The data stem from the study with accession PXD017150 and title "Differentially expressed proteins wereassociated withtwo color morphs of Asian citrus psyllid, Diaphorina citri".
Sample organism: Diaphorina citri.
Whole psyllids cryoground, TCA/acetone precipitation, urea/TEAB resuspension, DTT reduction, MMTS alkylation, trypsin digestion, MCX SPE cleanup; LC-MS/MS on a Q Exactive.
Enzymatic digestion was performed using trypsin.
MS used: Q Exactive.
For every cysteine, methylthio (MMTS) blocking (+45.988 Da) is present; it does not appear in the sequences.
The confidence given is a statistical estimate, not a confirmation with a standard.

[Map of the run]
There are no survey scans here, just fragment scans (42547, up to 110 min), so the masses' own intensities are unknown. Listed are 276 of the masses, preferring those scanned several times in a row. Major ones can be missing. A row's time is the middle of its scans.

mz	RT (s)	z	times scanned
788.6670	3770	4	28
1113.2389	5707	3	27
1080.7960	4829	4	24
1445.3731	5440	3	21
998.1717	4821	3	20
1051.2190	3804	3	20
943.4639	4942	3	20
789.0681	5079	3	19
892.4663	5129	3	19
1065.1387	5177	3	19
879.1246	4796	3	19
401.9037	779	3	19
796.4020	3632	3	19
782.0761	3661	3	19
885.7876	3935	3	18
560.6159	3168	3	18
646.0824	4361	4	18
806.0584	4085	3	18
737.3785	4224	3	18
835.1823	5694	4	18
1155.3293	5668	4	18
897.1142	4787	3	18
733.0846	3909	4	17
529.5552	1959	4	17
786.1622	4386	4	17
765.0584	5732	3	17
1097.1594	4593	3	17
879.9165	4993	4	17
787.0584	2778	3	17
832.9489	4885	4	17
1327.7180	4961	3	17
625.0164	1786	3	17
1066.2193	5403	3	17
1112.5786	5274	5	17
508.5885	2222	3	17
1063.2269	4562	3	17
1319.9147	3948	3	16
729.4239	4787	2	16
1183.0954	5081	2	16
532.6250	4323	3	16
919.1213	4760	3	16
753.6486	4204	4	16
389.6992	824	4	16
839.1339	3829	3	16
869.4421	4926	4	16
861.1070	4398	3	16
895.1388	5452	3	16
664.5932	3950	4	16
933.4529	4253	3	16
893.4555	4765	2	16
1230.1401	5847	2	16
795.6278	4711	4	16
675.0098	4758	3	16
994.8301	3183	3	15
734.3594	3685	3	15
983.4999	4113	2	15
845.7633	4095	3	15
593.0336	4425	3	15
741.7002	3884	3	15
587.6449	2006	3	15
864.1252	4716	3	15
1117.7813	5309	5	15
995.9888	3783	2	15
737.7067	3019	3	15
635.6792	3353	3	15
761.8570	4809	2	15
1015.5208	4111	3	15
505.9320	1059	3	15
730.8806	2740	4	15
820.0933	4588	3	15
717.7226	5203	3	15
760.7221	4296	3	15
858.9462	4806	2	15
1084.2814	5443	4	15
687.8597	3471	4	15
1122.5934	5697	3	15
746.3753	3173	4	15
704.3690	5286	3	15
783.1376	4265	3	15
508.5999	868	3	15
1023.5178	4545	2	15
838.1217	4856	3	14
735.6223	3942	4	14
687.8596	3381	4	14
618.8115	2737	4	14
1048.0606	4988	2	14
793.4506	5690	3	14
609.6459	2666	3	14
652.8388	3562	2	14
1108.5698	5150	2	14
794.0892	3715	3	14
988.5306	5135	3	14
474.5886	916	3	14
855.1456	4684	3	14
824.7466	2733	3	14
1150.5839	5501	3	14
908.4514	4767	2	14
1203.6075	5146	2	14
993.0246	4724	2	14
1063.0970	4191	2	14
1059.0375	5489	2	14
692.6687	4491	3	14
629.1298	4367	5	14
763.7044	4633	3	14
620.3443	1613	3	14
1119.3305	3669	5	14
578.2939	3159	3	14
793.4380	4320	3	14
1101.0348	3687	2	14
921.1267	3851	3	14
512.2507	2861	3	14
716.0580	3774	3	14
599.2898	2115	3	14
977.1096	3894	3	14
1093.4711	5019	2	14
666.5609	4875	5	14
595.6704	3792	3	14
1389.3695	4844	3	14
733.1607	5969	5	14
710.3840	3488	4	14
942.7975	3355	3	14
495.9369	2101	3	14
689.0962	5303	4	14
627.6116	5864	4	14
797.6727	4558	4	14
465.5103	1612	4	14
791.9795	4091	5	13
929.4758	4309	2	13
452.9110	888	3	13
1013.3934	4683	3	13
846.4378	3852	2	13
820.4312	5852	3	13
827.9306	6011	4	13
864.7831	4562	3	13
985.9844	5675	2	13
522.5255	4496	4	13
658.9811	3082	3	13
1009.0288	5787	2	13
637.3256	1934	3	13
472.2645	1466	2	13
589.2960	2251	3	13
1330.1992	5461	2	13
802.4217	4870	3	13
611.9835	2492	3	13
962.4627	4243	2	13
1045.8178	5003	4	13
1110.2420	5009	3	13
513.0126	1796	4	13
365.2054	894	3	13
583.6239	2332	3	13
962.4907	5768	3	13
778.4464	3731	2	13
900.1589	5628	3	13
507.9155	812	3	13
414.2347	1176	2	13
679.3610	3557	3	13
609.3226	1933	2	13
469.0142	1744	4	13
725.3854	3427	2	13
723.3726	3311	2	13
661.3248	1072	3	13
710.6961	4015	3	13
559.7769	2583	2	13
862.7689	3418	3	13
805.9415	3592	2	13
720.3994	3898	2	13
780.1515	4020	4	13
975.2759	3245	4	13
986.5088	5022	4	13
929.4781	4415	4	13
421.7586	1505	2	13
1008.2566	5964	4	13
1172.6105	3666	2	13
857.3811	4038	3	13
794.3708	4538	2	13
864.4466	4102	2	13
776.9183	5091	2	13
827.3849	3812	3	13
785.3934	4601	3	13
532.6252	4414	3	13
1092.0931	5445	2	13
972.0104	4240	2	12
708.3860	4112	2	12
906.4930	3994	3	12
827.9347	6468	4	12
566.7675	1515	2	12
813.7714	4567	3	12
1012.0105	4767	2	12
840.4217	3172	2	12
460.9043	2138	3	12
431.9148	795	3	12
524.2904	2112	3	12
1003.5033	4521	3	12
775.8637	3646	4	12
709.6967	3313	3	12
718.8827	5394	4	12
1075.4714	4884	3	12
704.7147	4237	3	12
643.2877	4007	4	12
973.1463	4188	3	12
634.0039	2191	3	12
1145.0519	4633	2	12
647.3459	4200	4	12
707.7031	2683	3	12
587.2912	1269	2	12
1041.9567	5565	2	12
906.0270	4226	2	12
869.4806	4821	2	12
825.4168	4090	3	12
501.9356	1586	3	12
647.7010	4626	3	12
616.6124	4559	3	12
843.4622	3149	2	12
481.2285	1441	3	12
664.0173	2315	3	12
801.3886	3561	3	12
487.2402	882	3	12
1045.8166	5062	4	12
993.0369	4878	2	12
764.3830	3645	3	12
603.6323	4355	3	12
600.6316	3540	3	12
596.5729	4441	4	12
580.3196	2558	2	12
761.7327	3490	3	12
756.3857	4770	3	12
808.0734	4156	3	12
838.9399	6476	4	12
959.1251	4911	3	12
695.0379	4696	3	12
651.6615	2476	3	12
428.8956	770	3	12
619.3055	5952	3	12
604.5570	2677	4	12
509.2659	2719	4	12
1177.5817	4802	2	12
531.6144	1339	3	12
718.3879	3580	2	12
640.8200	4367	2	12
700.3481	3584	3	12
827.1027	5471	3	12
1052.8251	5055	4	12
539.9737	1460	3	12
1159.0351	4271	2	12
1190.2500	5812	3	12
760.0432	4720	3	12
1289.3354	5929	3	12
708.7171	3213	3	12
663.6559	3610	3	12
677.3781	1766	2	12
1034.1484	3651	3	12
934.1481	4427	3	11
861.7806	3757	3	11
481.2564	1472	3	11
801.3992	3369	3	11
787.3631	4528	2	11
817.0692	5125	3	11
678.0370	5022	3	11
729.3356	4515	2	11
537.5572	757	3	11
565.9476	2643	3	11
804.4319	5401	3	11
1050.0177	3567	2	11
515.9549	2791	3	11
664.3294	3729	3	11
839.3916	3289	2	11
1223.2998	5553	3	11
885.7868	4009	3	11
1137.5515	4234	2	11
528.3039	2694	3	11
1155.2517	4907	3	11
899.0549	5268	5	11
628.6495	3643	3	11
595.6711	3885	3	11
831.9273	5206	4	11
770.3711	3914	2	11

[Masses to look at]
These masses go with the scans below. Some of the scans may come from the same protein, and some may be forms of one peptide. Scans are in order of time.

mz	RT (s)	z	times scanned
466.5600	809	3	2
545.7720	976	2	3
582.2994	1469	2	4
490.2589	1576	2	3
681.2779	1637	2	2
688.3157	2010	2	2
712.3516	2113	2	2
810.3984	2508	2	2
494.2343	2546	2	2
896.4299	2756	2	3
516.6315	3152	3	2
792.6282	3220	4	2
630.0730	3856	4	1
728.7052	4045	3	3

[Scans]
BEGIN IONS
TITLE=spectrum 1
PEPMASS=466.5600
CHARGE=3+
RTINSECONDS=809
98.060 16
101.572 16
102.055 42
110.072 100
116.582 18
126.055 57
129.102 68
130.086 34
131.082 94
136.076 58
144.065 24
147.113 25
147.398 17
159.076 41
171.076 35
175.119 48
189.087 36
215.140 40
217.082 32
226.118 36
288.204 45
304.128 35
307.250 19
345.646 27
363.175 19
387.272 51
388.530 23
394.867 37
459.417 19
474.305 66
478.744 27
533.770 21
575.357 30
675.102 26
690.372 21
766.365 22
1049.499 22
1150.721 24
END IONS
Explained peaks: 175.119 is y1, 288.204 is y2, 387.272 is y3, 474.305 is y4, 575.357 is y5, 690.372 is y6, 478.744 is y8^2, 217.082 is b2, 533.770 is y9-H2O^2, 345.646 is b6-H2O^2, 102.055 is a1, 189.087 is a2, 363.175 is int PQH, 110.072 is immonium H
Sequences that fit:
#1 ESPQHEDTSVIR (0.99)
From: LOW QUALITY PROTEIN: microtubule-actin cross-linking factor 1, isoforms 1/2/3/5 (LOC103512109, A0A3Q0J321)

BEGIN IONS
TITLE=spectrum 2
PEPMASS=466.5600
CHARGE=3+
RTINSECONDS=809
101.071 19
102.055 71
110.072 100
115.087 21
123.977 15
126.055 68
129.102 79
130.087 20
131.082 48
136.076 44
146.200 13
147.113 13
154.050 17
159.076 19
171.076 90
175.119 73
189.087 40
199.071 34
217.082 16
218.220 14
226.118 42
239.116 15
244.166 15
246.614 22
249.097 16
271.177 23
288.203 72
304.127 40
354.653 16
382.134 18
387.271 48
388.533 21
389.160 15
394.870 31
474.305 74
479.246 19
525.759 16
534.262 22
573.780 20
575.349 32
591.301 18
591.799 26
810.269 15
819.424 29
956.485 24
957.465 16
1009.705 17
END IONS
Same precursor as scan 1 and at about the same time. The peaks in common include scan 1's b2, y1, y2, y3, y4 and y5.
Explained peaks: 175.119 is y1, 288.203 is y2, 387.271 is y3, 474.305 is y4, 575.349 is y5, 819.424 is y7, 956.485 is y8, 591.301 is y10^2, 217.082 is b2, 354.653 is b6^2, 271.177 is y2-NH3, 534.262 is y9-NH3^2, 199.071 is b2-H2O, 102.055 is a1, 189.087 is a2, 226.118 is int PQ, 382.134 is int HED, 101.071 is immonium Q, 110.072 is immonium H, 591.799 is y10^2 iso1
Sequences that fit:
#1 ESPQHEDTSVIR (0.99)
From: LOW QUALITY PROTEIN: microtubule-actin cross-linking factor 1, isoforms 1/2/3/5 (LOC103512109, A0A3Q0J321)

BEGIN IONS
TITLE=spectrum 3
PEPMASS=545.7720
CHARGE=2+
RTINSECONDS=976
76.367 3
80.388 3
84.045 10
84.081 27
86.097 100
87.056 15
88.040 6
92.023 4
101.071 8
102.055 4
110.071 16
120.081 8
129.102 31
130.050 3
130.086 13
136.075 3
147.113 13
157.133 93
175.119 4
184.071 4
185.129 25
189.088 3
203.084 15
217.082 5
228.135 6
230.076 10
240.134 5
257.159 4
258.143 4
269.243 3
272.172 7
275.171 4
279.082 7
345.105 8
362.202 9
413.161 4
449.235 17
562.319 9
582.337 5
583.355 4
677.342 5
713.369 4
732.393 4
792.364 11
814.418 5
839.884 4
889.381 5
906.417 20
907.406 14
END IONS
Explained peaks: 147.113 is y1, 275.171 is y2, 362.202 is y3, 449.235 is y4, 562.319 is y5, 677.342 is y6, 792.364 is y7, 906.417 is y8, 185.129 is b2, 129.102 is y1-H2O, 130.086 is y1-NH3, 257.159 is y2-H2O, 258.143 is y2-NH3, 889.381 is y8-NH3, 157.133 is a2, 228.135 is int LN, 230.076 is int ND, 345.105 is int NDD, 84.045 is immonium Q-NH3, 84.081 is immonium K-NH3, 86.097 is immonium L/I, 87.056 is immonium N, 88.040 is immonium D, 101.071 is immonium Q
Sequences that fit:
#1 ALNDDISSQK (0.99)
From: LOW QUALITY PROTEIN: microtubule-actin cross-linking factor 1, isoforms 1/2/3/5 (LOC103512109, A0A3Q0J321)

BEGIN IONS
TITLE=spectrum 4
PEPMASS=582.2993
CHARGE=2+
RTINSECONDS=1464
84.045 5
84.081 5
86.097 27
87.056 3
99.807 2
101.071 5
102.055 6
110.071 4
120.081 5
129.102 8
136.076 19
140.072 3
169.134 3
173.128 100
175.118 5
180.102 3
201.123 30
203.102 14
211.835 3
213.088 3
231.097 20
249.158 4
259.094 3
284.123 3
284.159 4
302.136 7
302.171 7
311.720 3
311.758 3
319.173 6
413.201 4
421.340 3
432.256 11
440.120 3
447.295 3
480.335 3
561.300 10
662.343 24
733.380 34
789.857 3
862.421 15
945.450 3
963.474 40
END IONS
Explained peaks: 175.118 is y1, 319.173 is y3, 432.256 is y4, 561.300 is y5, 662.343 is y6, 733.380 is y7, 862.421 is y8, 963.474 is y9, 201.123 is b2, 302.171 is b3, 945.450 is y9-H2O, 284.159 is b3-H2O, 413.201 is b4-H2O, 173.128 is a2, 203.102 is int TE-CO, 213.088 is int TE-H2O, 231.097 is int TE, 284.123 is int TEA-H2O, 302.136 is int TEA, 84.045 is immonium E-H2O, 86.097 is immonium L/I, 102.055 is immonium E
Sequences that fit:
#1 SITEATELSGR (0.99)
From: Lachesin (LOC103518077, A0A3Q0JGF6)

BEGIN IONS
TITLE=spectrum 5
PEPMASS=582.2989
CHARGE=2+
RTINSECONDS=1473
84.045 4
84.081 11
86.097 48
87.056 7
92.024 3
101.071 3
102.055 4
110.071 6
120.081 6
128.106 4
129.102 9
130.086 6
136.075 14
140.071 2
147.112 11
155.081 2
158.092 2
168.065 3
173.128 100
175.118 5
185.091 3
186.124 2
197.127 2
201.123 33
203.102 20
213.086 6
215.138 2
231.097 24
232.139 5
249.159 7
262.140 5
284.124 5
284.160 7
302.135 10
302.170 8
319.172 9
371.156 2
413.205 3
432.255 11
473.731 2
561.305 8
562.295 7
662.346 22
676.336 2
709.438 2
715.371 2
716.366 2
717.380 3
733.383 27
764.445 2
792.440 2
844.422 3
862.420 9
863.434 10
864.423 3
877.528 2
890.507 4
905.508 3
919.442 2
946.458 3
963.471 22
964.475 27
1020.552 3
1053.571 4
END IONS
The same precursor as scan 4 and at about the same time. Shared peaks include that scan's b3, y1, y3, y4, y6, y7, y8 and y9.
Explained peaks: 175.118 is y1, 232.139 is y2, 319.172 is y3, 432.255 is y4, 662.346 is y6, 733.383 is y7, 862.420 is y8, 963.471 is y9, 201.123 is b2, 302.170 is b3, 158.092 is y1-NH3, 715.371 is y7-H2O, 844.422 is y8-H2O, 473.731 is y9-NH3^2, 284.160 is b3-H2O, 413.205 is b4-H2O, 173.128 is a2, 197.127 is int IT-H2O, 203.102 is int TE-CO, 213.086 is int TE-H2O, 215.138 is int IT, 231.097 is int TE, 284.124 is int TEA-H2O, 302.135 is int TEA, 84.045 is immonium E-H2O, 86.097 is immonium L/I, 102.055 is immonium E
Sequences that fit:
#1 SITEATELSGR (0.99)
From: Lachesin (LOC103518077, A0A3Q0JGF6)

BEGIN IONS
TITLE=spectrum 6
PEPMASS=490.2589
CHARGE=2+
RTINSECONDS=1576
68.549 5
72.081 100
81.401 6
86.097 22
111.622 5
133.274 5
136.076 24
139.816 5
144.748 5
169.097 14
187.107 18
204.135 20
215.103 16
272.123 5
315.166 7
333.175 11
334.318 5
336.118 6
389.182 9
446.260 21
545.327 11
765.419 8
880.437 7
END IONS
Explained peaks: 204.135 is y2, 333.175 is y3, 446.260 is y4, 545.327 is y5, 765.419 is y7, 880.437 is y8, 215.103 is b2, 272.123 is b3, 315.166 is y3-H2O, 187.107 is a2, 336.118 is int DGY, 72.081 is immonium V, 86.097 is immonium L/I, 136.076 is immonium Y
Sequences that fit:
#1 VDGYVLEGK (0.99)
From: Uncharacterized protein LOC108252555 (LOC108252555, A0A3Q0J059)

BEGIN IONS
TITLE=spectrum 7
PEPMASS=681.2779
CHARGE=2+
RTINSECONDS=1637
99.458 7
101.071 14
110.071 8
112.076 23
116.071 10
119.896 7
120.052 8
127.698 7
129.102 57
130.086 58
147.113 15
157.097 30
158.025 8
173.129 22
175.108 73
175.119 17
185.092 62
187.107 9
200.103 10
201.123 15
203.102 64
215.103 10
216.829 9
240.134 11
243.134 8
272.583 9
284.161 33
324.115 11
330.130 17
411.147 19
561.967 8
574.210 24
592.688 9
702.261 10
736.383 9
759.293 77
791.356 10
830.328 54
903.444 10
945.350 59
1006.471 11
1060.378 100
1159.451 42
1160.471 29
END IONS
Explained peaks: 175.119 is y1, 324.115 is y2, 411.147 is y3, 574.210 is y4, 702.261 is y5, 759.293 is y6, 830.328 is y7, 945.350 is y8, 1060.378 is y9, 1159.451 is y10, 203.102 is b2, 185.092 is b2-H2O, 284.161 is b3-H2O, 175.108 is a2, 173.129 is int TV-CO, 187.107 is int VD-CO, 201.123 is int TV, 215.103 is int VD, 330.130 is int VDD, 101.071 is immonium Q
Sequences that fit:
#1 TTVDDAGQYSCR (0.99)
From: Lachesin (LOC103518077, A0A3Q0JGF6)

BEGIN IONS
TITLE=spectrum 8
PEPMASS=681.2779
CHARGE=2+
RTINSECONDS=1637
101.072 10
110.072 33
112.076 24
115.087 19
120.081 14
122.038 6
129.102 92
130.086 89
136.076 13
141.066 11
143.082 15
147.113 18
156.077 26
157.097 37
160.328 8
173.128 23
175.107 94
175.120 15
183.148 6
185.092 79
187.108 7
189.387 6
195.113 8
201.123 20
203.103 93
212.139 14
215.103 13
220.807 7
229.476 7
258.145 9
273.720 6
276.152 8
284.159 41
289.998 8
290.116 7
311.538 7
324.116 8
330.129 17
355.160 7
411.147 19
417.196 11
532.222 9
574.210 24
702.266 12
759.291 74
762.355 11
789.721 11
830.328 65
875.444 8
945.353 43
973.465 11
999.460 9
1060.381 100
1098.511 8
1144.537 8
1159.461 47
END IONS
The same precursor as scan 7 and at about the same time. Recurring here: that scan's y3, y4, y5, y6, y7, y8, y9 and y10.
Explained peaks: 175.120 is y1, 324.116 is y2, 411.147 is y3, 574.210 is y4, 702.266 is y5, 759.291 is y6, 830.328 is y7, 945.353 is y8, 1060.381 is y9, 1159.461 is y10, 203.103 is b2, 417.196 is b4, 532.222 is b5, 185.092 is b2-H2O, 284.159 is b3-H2O, 175.107 is a2, 173.128 is int TV-CO, 187.108 is int VD-CO, 201.123 is int TV, 215.103 is int VD, 330.129 is int VDD, 101.072 is immonium Q, 136.076 is immonium Y
Sequences that fit:
#1 TTVDDAGQYSCR (0.99)
From: Lachesin (LOC103518077, A0A3Q0JGF6)

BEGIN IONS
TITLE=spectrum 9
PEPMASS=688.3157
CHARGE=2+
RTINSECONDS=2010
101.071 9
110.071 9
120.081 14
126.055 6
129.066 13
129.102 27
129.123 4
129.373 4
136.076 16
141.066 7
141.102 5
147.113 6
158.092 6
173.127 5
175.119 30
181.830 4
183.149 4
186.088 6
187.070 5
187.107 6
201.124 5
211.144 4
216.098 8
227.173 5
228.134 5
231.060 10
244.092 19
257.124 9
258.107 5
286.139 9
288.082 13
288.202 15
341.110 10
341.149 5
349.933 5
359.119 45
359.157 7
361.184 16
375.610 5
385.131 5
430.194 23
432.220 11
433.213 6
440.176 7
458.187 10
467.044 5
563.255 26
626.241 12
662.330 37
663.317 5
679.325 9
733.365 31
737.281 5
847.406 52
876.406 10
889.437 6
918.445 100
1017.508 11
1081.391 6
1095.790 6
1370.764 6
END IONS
Explained peaks: 175.119 is y1, 361.184 is y3, 432.220 is y4, 563.255 is y5, 662.330 is y6, 733.365 is y7, 847.406 is y8, 918.445 is y9, 1017.508 is y10, 129.066 is b2, 244.092 is b3, 359.119 is b4, 458.187 is b5, 158.092 is y1-NH3, 341.110 is b4-H2O, 440.176 is b5-H2O, 626.241 is b7-NH3, 101.071 is a2, 216.098 is a3, 430.194 is a5, 186.088 is int AN, 187.070 is int GE, 231.060 is int DD, 257.124 is int ANA, 258.107 is int AGE, 286.139 is int DVA, 288.082 is int GDD
Sequences that fit:
#1 AGDDVANAVMAGER (0.99)
From: LOW QUALITY PROTEIN: microtubule-actin cross-linking factor 1, isoforms 1/2/3/5 (LOC103512109, A0A3Q0J321)

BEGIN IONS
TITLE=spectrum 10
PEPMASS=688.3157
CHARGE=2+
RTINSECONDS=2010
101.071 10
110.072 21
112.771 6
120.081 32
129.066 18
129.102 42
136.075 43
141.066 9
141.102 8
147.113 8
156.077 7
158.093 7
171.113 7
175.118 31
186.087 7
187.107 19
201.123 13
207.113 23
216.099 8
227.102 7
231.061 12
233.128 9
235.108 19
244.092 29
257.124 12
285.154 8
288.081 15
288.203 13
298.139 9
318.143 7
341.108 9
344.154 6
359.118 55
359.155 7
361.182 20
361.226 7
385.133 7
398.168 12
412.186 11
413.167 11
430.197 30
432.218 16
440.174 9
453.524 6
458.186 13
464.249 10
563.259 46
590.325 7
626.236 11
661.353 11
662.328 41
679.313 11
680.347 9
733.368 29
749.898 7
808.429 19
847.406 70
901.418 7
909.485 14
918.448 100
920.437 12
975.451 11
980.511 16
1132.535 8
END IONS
Same precursor as scan 9 and at about the same time. Shared peaks include scan 9's y1, y3, y4, y5, y6, y7, y8 and y9.
Explained peaks: 175.118 is y1, 361.182 is y3, 432.218 is y4, 563.259 is y5, 662.328 is y6, 733.368 is y7, 847.406 is y8, 918.448 is y9, 1132.535 is y11, 129.066 is b2, 244.092 is b3, 359.118 is b4, 458.186 is b5, 158.093 is y1-NH3, 344.154 is y3-NH3, 901.418 is y9-NH3, 341.108 is b4-H2O, 440.174 is b5-H2O, 626.236 is b7-NH3, 101.071 is a2, 216.099 is a3, 679.313 is precursor-H2O^2, 171.113 is int VA, 186.087 is int AN, 231.061 is int DD, 257.124 is int ANA, 285.154 is int VAN, 288.081 is int GDD
Sequences that fit:
#1 AGDDVANAVMAGER (0.99)
From: LOW QUALITY PROTEIN: microtubule-actin cross-linking factor 1, isoforms 1/2/3/5 (LOC103512109, A0A3Q0J321)

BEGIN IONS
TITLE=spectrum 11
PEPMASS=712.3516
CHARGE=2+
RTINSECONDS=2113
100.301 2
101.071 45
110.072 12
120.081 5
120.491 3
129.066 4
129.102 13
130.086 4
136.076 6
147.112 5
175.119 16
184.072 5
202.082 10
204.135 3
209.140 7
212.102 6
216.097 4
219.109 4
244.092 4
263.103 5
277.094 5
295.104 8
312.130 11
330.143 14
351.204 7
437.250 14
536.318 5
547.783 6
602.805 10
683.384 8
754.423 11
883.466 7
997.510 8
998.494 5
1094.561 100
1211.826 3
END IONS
Explained peaks: 175.119 is y1, 437.250 is y3, 536.318 is y4, 683.384 is y5, 754.423 is y6, 883.466 is y7, 997.510 is y8, 1094.561 is y9, 547.783 is y9^2, 202.082 is b2, 330.143 is b3, 602.805 is y10-H2O^2, 184.072 is b2-H2O, 312.130 is b3-H2O, 212.102 is int PN, 216.097 is int SQ, 244.092 is int NE, 101.071 is immonium Q, 120.081 is immonium F, 136.076 is immonium Y
Sequences that fit:
#1 NSQPNEAFVYVR (0.99)
From: Lachesin (LOC103518077, A0A3Q0JGF6)

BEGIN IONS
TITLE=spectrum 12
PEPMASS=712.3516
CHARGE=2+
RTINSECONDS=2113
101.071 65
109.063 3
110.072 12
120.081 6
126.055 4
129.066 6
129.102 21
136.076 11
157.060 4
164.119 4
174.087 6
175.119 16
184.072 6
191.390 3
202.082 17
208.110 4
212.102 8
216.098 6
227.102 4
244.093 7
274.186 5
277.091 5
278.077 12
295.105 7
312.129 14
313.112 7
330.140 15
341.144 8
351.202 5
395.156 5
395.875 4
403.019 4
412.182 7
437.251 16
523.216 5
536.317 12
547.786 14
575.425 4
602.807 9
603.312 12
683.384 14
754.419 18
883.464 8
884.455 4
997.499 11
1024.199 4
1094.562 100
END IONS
Same precursor as scan 11 and at about the same time. The peaks in common include scan 11's y3, y4, y5, y6, y7, y8, y9 and y9^2.
Explained peaks: 175.119 is y1, 274.186 is y2, 437.251 is y3, 536.317 is y4, 683.384 is y5, 754.419 is y6, 883.464 is y7, 997.499 is y8, 1094.562 is y9, 547.786 is y9^2, 202.082 is b2, 330.140 is b3, 602.807 is y10-H2O^2, 184.072 is b2-H2O, 312.129 is b3-H2O, 313.112 is b3-NH3, 174.087 is a2, 212.102 is int PN, 216.098 is int SQ, 244.093 is int NE, 341.144 is int PNE, 412.182 is int PNEA, 101.071 is immonium Q, 120.081 is immonium F, 136.076 is immonium Y, 603.312 is y10-H2O^2 iso1
Sequences that fit:
#1 NSQPNEAFVYVR (0.99)
From: Lachesin (LOC103518077, A0A3Q0JGF6)

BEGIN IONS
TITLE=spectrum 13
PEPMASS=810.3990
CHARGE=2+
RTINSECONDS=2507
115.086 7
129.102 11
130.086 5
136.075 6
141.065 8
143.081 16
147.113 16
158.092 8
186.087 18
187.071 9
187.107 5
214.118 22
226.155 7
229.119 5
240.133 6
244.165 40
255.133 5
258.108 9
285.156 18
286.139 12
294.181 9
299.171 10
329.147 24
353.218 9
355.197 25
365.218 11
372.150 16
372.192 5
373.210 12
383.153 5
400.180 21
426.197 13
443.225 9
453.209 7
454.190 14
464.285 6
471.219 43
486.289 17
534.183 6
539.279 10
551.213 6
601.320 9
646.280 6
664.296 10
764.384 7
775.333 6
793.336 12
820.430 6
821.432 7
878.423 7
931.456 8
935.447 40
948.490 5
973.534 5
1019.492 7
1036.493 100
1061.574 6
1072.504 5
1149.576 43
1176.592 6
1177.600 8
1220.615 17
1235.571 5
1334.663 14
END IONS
Explained peaks: 147.113 is y1, 244.165 is y2, 373.210 is y3, 486.289 is y4, 601.320 is y5, 764.384 is y6, 878.423 is y7, 935.447 is y8, 1036.493 is y9, 1149.576 is y10, 1220.615 is y11, 1334.663 is y12, 187.071 is b2, 286.139 is b3, 400.180 is b4, 471.219 is b5, 129.102 is y1-H2O, 130.086 is y1-NH3, 226.155 is y2-H2O, 355.197 is y3-H2O, 383.153 is b4-NH3, 453.209 is b5-H2O, 454.190 is b5-NH3, 443.225 is a5, 158.092 is int NA-CO, 186.087 is int NA, 214.118 is int VN, 229.119 is int DI, 285.156 is int VNA, 299.171 is int NAI, 329.147 is int DVN, 136.075 is immonium Y
Sequences that fit:
#1 ADVNAITGNYDIEPK (0.99)
From: Lachesin (LOC103518077, A0A3Q0JGF6)

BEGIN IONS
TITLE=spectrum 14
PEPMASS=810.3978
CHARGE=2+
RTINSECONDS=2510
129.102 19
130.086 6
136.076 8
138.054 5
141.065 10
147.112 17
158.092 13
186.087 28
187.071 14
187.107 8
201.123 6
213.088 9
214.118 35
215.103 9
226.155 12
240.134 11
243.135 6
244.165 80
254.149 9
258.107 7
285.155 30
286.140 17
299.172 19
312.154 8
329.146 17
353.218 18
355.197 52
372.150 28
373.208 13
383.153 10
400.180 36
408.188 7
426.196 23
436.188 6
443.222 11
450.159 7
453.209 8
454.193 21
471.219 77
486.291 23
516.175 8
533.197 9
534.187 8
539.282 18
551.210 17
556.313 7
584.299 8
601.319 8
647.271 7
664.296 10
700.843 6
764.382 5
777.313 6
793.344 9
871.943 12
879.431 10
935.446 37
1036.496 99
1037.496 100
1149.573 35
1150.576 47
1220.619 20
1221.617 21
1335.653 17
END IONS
Same precursor as scan 13 and at about the same time. Shared peaks include that scan's y3, y4, y5, y6, y8, y9, y10 and y11.
Explained peaks: 147.112 is y1, 244.165 is y2, 373.208 is y3, 486.291 is y4, 601.319 is y5, 764.382 is y6, 935.446 is y8, 1036.496 is y9, 1149.573 is y10, 1220.619 is y11, 187.071 is b2, 286.140 is b3, 400.180 is b4, 471.219 is b5, 584.299 is b6, 129.102 is y1-H2O, 130.086 is y1-NH3, 226.155 is y2-H2O, 355.197 is y3-H2O, 383.153 is b4-NH3, 453.209 is b5-H2O, 454.193 is b5-NH3, 443.222 is a5, 158.092 is int NA-CO, 186.087 is int NA, 187.107 is int DV-CO, 214.118 is int VN, 215.103 is int DV, 243.135 is int IE, 285.155 is int VNA, 299.172 is int NAI, 329.146 is int DVN, 450.159 is int GNYD, 136.076 is immonium Y, 1037.496 is y9 iso1, 1150.576 is y10 iso1, 1221.617 is y11 iso1
Sequences that fit:
#1 ADVNAITGNYDIEPK (0.99)
From: Lachesin (LOC103518077, A0A3Q0JGF6)

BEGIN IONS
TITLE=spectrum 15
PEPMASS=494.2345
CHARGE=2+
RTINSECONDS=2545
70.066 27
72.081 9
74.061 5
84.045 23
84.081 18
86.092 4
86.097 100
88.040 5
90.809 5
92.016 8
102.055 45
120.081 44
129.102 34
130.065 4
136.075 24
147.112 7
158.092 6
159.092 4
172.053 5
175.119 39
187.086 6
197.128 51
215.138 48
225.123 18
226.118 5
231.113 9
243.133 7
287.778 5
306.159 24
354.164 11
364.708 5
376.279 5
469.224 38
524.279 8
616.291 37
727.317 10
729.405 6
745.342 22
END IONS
Explained peaks: 175.119 is y1, 306.159 is y2, 469.224 is y3, 616.291 is y4, 745.342 is y5, 243.133 is b2, 158.092 is y1-NH3, 727.317 is y5-H2O, 225.123 is b2-H2O, 354.164 is b3-H2O, 102.055 is a1, 215.138 is a2, 84.045 is immonium E-H2O, 86.097 is immonium L/I, 120.081 is immonium F, 136.075 is immonium Y
Sequences that fit:
#1 ELEFYMR (0.99)
From: Uncharacterized protein LOC108252555 (LOC108252555, A0A3Q0J059)

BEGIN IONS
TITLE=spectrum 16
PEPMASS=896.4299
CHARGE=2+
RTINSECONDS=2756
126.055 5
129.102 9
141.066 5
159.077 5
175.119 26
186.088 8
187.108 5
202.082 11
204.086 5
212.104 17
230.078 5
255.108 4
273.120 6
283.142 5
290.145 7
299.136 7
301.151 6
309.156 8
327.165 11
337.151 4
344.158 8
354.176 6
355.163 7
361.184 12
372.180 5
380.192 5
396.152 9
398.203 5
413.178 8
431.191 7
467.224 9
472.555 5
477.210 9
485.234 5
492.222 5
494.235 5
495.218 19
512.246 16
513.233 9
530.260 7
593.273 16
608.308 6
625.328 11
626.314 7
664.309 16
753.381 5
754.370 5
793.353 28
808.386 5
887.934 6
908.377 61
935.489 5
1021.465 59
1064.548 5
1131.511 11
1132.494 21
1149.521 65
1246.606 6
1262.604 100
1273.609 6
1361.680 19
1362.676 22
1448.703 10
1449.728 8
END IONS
Explained peaks: 175.119 is y1, 290.145 is y2, 361.184 is y3, 492.222 is y4, 593.273 is y5, 664.309 is y6, 793.353 is y7, 908.377 is y8, 1021.465 is y9, 1149.521 is y10, 1262.604 is y11, 1361.680 is y12, 1448.703 is y13, 159.077 is b2, 344.158 is b4, 431.191 is b5, 530.260 is b6, 273.120 is y2-NH3, 1131.511 is y10-H2O, 1132.494 is y10-NH3, 808.386 is y15-H2O^2, 141.066 is b2-H2O, 212.104 is b3-H2O, 413.178 is b5-H2O, 512.246 is b6-H2O, 513.233 is b6-NH3, 625.328 is b7-H2O, 626.314 is b7-NH3, 753.381 is b8-H2O, 754.370 is b8-NH3, 186.088 is int AN, 187.108 is int SV, 202.082 is int NS, 283.142 is int NSV-H2O, 301.151 is int NSV, 1362.676 is y12 iso1
Sequences that fit:
#1 GTANSVLQIDEATMADR (0.99)
From: Lachesin (LOC103518077, A0A3Q0JGF6)

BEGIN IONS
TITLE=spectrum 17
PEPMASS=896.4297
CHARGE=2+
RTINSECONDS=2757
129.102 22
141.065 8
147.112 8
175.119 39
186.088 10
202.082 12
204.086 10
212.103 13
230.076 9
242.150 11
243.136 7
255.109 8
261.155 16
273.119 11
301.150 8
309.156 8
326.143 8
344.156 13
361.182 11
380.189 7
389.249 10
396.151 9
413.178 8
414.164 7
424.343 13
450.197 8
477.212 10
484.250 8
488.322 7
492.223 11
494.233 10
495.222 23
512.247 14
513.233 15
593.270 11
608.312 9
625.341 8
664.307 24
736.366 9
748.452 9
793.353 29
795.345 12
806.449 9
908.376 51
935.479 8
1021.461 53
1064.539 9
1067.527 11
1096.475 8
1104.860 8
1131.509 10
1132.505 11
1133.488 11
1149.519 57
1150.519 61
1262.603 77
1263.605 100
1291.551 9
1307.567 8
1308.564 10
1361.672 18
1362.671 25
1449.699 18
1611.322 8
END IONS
Same precursor as scan 16 and at about the same time. Recurring here: that scan's y5, y6, y7, y8, y9, y10, y11 and y12.
Explained peaks: 175.119 is y1, 361.182 is y3, 492.223 is y4, 593.270 is y5, 664.307 is y6, 793.353 is y7, 908.376 is y8, 1021.461 is y9, 1149.519 is y10, 1262.603 is y11, 1361.672 is y12, 344.156 is b4, 273.119 is y2-NH3, 1131.509 is y10-H2O, 141.065 is b2-H2O, 212.103 is b3-H2O, 326.143 is b4-H2O, 413.178 is b5-H2O, 414.164 is b5-NH3, 512.247 is b6-H2O, 513.233 is b6-NH3, 186.088 is int AN, 202.082 is int NS, 242.150 is int LQ, 301.150 is int NSV, 1132.505 is y10-H2O iso1, 1150.519 is y10 iso1, 1263.605 is y11 iso1, 1362.671 is y12 iso1
Sequences that fit:
#1 GTANSVLQIDEATMADR (0.99)
From: Lachesin (LOC103518077, A0A3Q0JGF6)

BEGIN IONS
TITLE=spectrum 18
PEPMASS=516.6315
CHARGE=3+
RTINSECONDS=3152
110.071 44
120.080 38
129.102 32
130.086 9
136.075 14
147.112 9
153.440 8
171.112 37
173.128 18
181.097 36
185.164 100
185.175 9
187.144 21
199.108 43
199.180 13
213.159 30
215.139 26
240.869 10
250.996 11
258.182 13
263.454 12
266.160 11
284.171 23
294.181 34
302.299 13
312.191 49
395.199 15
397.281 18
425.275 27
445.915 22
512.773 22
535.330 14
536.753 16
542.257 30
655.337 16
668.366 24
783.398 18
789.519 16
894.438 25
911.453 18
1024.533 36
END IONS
Explained peaks: 147.112 is y1, 284.171 is y2, 542.257 is y4, 655.337 is y5, 783.398 is y6, 911.453 is y7, 1024.533 is y8, 512.773 is y8^2, 668.366 is y11^2, 445.915 is y11^3, 213.159 is b2, 129.102 is y1-H2O, 130.086 is y1-NH3, 266.160 is y2-H2O, 395.199 is y3-H2O, 894.438 is y7-NH3, 185.164 is a2, 171.112 is int PT-CO, 181.097 is int PT-H2O, 187.144 is int TI-CO, 199.108 is int PT, 215.139 is int TI, 294.181 is int LPT-H2O, 312.191 is int LPT, 425.275 is int LPTI, 110.071 is immonium H
Sequences that fit:
#1 VLPTILQQIEEHK (0.99)
From: LOW QUALITY PROTEIN: microtubule-actin cross-linking factor 1, isoforms 1/2/3/5 (LOC103512109, A0A3Q0J321)

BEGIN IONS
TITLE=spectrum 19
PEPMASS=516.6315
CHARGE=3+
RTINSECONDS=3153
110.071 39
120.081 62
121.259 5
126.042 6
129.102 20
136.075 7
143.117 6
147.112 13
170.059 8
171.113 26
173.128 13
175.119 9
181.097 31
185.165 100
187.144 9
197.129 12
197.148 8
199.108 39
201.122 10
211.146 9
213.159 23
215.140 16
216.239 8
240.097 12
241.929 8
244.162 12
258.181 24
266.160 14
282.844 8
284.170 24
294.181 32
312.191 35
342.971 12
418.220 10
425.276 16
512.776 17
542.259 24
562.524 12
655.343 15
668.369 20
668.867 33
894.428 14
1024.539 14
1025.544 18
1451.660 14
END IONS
The same precursor as scan 18 and at about the same time. The peaks in common include scan 18's b2, y1, y2, y4, y5, y8, y8^2 and y11^2.
Explained peaks: 147.112 is y1, 284.170 is y2, 542.259 is y4, 655.343 is y5, 1024.539 is y8, 512.776 is y8^2, 668.369 is y11^2, 213.159 is b2, 129.102 is y1-H2O, 266.160 is y2-H2O, 894.428 is y7-NH3, 185.165 is a2, 294.181 is int LPT-H2O, 312.191 is int LPT, 425.276 is int LPTI, 110.071 is immonium H, 1025.544 is y8 iso1
Sequences that fit:
#1 VLPTILQQIEEHK (0.99)
From: LOW QUALITY PROTEIN: microtubule-actin cross-linking factor 1, isoforms 1/2/3/5 (LOC103512109, A0A3Q0J321)

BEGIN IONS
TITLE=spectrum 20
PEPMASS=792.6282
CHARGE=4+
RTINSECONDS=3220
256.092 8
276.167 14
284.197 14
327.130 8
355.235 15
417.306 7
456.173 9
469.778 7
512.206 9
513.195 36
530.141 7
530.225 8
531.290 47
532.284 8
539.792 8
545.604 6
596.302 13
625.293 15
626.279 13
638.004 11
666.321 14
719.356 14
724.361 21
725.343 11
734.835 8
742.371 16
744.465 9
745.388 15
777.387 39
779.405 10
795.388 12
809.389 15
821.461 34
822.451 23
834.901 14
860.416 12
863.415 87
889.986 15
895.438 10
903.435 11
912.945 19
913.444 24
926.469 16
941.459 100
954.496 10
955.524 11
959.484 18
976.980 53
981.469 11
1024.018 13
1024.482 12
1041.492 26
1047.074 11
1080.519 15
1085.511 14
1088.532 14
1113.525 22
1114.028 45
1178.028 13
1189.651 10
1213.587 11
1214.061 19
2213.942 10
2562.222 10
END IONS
Explained peaks: 531.290 is y5, 745.388 is y7, 860.416 is y8, 777.387 is y14^2, 834.901 is y15^2, 863.415 is y16^2, 912.945 is y17^2, 941.459 is y18^2, 976.980 is y19^2, 1041.492 is y20^2, 1113.525 is y22^2, 1178.028 is y23^2, 809.389 is y24^3, 530.225 is b5, 742.371 is b7, 512.206 is b5-H2O, 513.195 is b5-NH3, 625.293 is b6-H2O, 626.279 is b6-NH3, 724.361 is b7-H2O, 725.343 is b7-NH3, 795.388 is b8-H2O, 981.469 is b10-H2O, 1088.532 is b22-NH3^2, 284.197 is int LVA, 913.444 is y17^2 iso1, 1114.028 is y22^2 iso1
Sequences that fit:
#1 QTANDLVAEGSEAGVGDATHLRDDVDGLGER (0.90)
From: LOW QUALITY PROTEIN: microtubule-actin cross-linking factor 1, isoforms 1/2/3/5 (LOC103512109, A0A3Q0J321)

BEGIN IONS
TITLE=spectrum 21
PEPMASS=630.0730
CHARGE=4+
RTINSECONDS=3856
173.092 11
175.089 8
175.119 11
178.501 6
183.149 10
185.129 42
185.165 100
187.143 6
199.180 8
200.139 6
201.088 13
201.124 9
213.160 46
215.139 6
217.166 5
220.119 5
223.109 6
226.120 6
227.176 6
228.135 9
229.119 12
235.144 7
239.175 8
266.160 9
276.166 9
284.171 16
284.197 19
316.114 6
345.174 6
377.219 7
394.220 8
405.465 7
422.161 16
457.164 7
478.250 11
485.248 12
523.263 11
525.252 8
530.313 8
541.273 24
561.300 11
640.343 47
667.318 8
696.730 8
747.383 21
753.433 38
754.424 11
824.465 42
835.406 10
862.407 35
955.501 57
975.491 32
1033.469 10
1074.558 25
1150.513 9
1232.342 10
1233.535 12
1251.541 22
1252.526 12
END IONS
Explained peaks: 284.171 is y2, 541.273 is y4, 640.343 is y5, 753.433 is y6, 377.219 is y6^2, 824.465 is y7, 955.501 is y8, 478.250 is y8^2, 213.160 is b2, 284.197 is b3, 266.160 is y2-H2O, 394.220 is y3-H2O, 523.263 is y4-H2O, 185.165 is a2, 173.092 is int AE-CO, 185.129 is int LA, 201.088 is int AE, 201.124 is int TV, 229.119 is int DL, 316.114 is int AED
Sequences that fit:
#1 VLAEDTPVHGDLDTVMALVEQHK (0.90)
From: LOW QUALITY PROTEIN: microtubule-actin cross-linking factor 1, isoforms 1/2/3/5 (LOC103512109, A0A3Q0J321)

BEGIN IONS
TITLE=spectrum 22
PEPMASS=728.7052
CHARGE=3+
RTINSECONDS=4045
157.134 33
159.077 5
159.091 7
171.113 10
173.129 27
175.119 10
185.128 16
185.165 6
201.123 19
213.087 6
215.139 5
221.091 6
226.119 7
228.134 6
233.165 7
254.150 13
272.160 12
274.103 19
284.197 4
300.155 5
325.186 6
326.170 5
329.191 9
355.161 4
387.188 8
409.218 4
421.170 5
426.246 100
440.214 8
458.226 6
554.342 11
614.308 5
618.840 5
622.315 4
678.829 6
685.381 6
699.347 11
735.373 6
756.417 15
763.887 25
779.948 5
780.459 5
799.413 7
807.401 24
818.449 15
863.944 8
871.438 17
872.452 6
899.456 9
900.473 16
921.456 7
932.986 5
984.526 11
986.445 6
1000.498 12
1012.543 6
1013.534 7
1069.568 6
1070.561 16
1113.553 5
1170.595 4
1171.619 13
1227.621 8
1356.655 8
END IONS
Explained peaks: 175.119 is y1, 329.191 is y3, 426.246 is y4, 554.342 is y5, 685.381 is y6, 756.417 is y7, 871.438 is y8, 984.526 is y9, 1227.621 is y11, 614.308 is y11^2, 1356.655 is y12, 678.829 is y12^2, 735.373 is y13^2, 763.887 is y14^2, 807.401 is y15^2, 863.944 is y16^2, 921.456 is y17^2, 1000.498 is y19^2, 185.128 is b2, 272.160 is b3, 458.226 is b5, 409.218 is y4-NH3, 254.150 is b3-H2O, 325.186 is b4-H2O, 440.214 is b5-H2O, 157.134 is a2, 159.077 is int SA, 171.113 is int GL, 173.129 is int LS-CO, 201.123 is int LS, 274.103 is int SAD, 300.155 is int ADL, 387.188 is int LSAD
Sequences that fit:
#1 ALSADLSGLENELDAMKPPGR (0.99)
From: LOW QUALITY PROTEIN: microtubule-actin cross-linking factor 1, isoforms 1/2/3/5 (LOC103512109, A0A3Q0J321)

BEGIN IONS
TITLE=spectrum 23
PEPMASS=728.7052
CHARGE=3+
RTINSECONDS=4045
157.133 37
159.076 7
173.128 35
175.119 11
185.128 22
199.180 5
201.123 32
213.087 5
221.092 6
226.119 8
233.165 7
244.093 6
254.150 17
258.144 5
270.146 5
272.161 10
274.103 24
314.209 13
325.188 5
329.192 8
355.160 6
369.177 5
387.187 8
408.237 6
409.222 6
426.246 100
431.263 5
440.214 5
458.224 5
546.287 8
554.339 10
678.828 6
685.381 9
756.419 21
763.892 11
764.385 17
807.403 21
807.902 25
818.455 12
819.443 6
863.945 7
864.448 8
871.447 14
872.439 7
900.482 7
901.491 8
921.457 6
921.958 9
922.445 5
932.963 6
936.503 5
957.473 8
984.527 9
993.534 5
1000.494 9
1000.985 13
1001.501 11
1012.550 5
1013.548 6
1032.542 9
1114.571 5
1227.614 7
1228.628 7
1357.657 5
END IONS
The same precursor as scan 22 and at about the same time. Recurring here: scan 22's y9, y11, y12^2, y14^2, y15^2, y16^2, y17^2 and y19^2.
Explained peaks: 175.119 is y1, 329.192 is y3, 426.246 is y4, 554.339 is y5, 685.381 is y6, 756.419 is y7, 871.447 is y8, 984.527 is y9, 1227.614 is y11, 678.828 is y12^2, 763.892 is y14^2, 807.403 is y15^2, 863.945 is y16^2, 921.457 is y17^2, 1000.494 is y19^2, 185.128 is b2, 272.161 is b3, 458.224 is b5, 957.473 is b10, 408.237 is y4-H2O, 409.222 is y4-NH3, 254.150 is b3-H2O, 325.188 is b4-H2O, 440.214 is b5-H2O, 157.133 is a2, 159.076 is int SA, 173.128 is int LS-CO, 201.123 is int LS, 244.093 is int EN, 258.144 is int LSG, 274.103 is int SAD, 387.187 is int LSAD, 807.902 is y15^2 iso1, 864.448 is y16^2 iso1, 921.958 is y17^2 iso1, 1228.628 is y11 iso1
Sequences that fit:
#1 ALSADLSGLENELDAMKPPGR (0.99)
From: LOW QUALITY PROTEIN: microtubule-actin cross-linking factor 1, isoforms 1/2/3/5 (LOC103512109, A0A3Q0J321)

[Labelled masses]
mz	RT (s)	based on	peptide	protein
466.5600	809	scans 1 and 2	ESPQHEDTSVIR	LOW QUALITY PROTEIN: microtubule-actin cross-linking factor 1, isoforms 1/2/3/5 (A0A3Q0J321)
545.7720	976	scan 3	ALNDDISSQK	LOW QUALITY PROTEIN: microtubule-actin cross-linking factor 1, isoforms 1/2/3/5 (A0A3Q0J321)
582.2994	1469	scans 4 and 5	SITEATELSGR	Lachesin (A0A3Q0JGF6)
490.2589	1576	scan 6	VDGYVLEGK	Uncharacterized protein LOC108252555 (A0A3Q0J059)
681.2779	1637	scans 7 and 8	TTVDDAGQYSCR	Lachesin (A0A3Q0JGF6)
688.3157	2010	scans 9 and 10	AGDDVANAVMAGER	LOW QUALITY PROTEIN: microtubule-actin cross-linking factor 1, isoforms 1/2/3/5 (A0A3Q0J321)
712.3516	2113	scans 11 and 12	NSQPNEAFVYVR	Lachesin (A0A3Q0JGF6)
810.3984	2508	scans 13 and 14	ADVNAITGNYDIEPK	Lachesin (A0A3Q0JGF6)
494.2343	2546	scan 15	ELEFYMR	Uncharacterized protein LOC108252555 (A0A3Q0J059)
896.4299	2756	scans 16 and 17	GTANSVLQIDEATMADR	Lachesin (A0A3Q0JGF6)
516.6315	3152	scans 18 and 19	VLPTILQQIEEHK	LOW QUALITY PROTEIN: microtubule-actin cross-linking factor 1, isoforms 1/2/3/5 (A0A3Q0J321)
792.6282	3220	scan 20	QTANDLVAEGSEAGVGDATHLRDDVDGLGER	LOW QUALITY PROTEIN: microtubule-actin cross-linking factor 1, isoforms 1/2/3/5 (A0A3Q0J321)
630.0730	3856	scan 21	VLAEDTPVHGDLDTVMALVEQHK	LOW QUALITY PROTEIN: microtubule-actin cross-linking factor 1, isoforms 1/2/3/5 (A0A3Q0J321)
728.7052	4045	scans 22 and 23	ALSADLSGLENELDAMKPPGR	LOW QUALITY PROTEIN: microtubule-actin cross-linking factor 1, isoforms 1/2/3/5 (A0A3Q0J321)

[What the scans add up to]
- Scans 1, 2, 3, 9, 10, 18, 19, 20, 21, 22 and 23: 7 peptides of LOW QUALITY PROTEIN: microtubule-actin cross-linking factor 1, isoforms 1/2/3/5 (LOC103512109, A0A3Q0J321). These scans cover residues 5786-5816, 5847-5867, 5889-5902, 6650-6659, 6675-6686, 7004-7016 and 7216-7238 of its 7341 residues.
- Scans 4, 5, 7, 8, 11, 12, 13, 14, 16 and 17: 5 peptides of Lachesin (LOC103518077, A0A3Q0JGF6). These scans cover residues 21-35, 70-80, 93-104, 182-198 and 212-223 of its 263 residues.
- Scans 6 and 15: 2 peptides of Uncharacterized protein LOC108252555 (LOC108252555, A0A3Q0J059). These scans cover residues 144-159 of its 167 residues.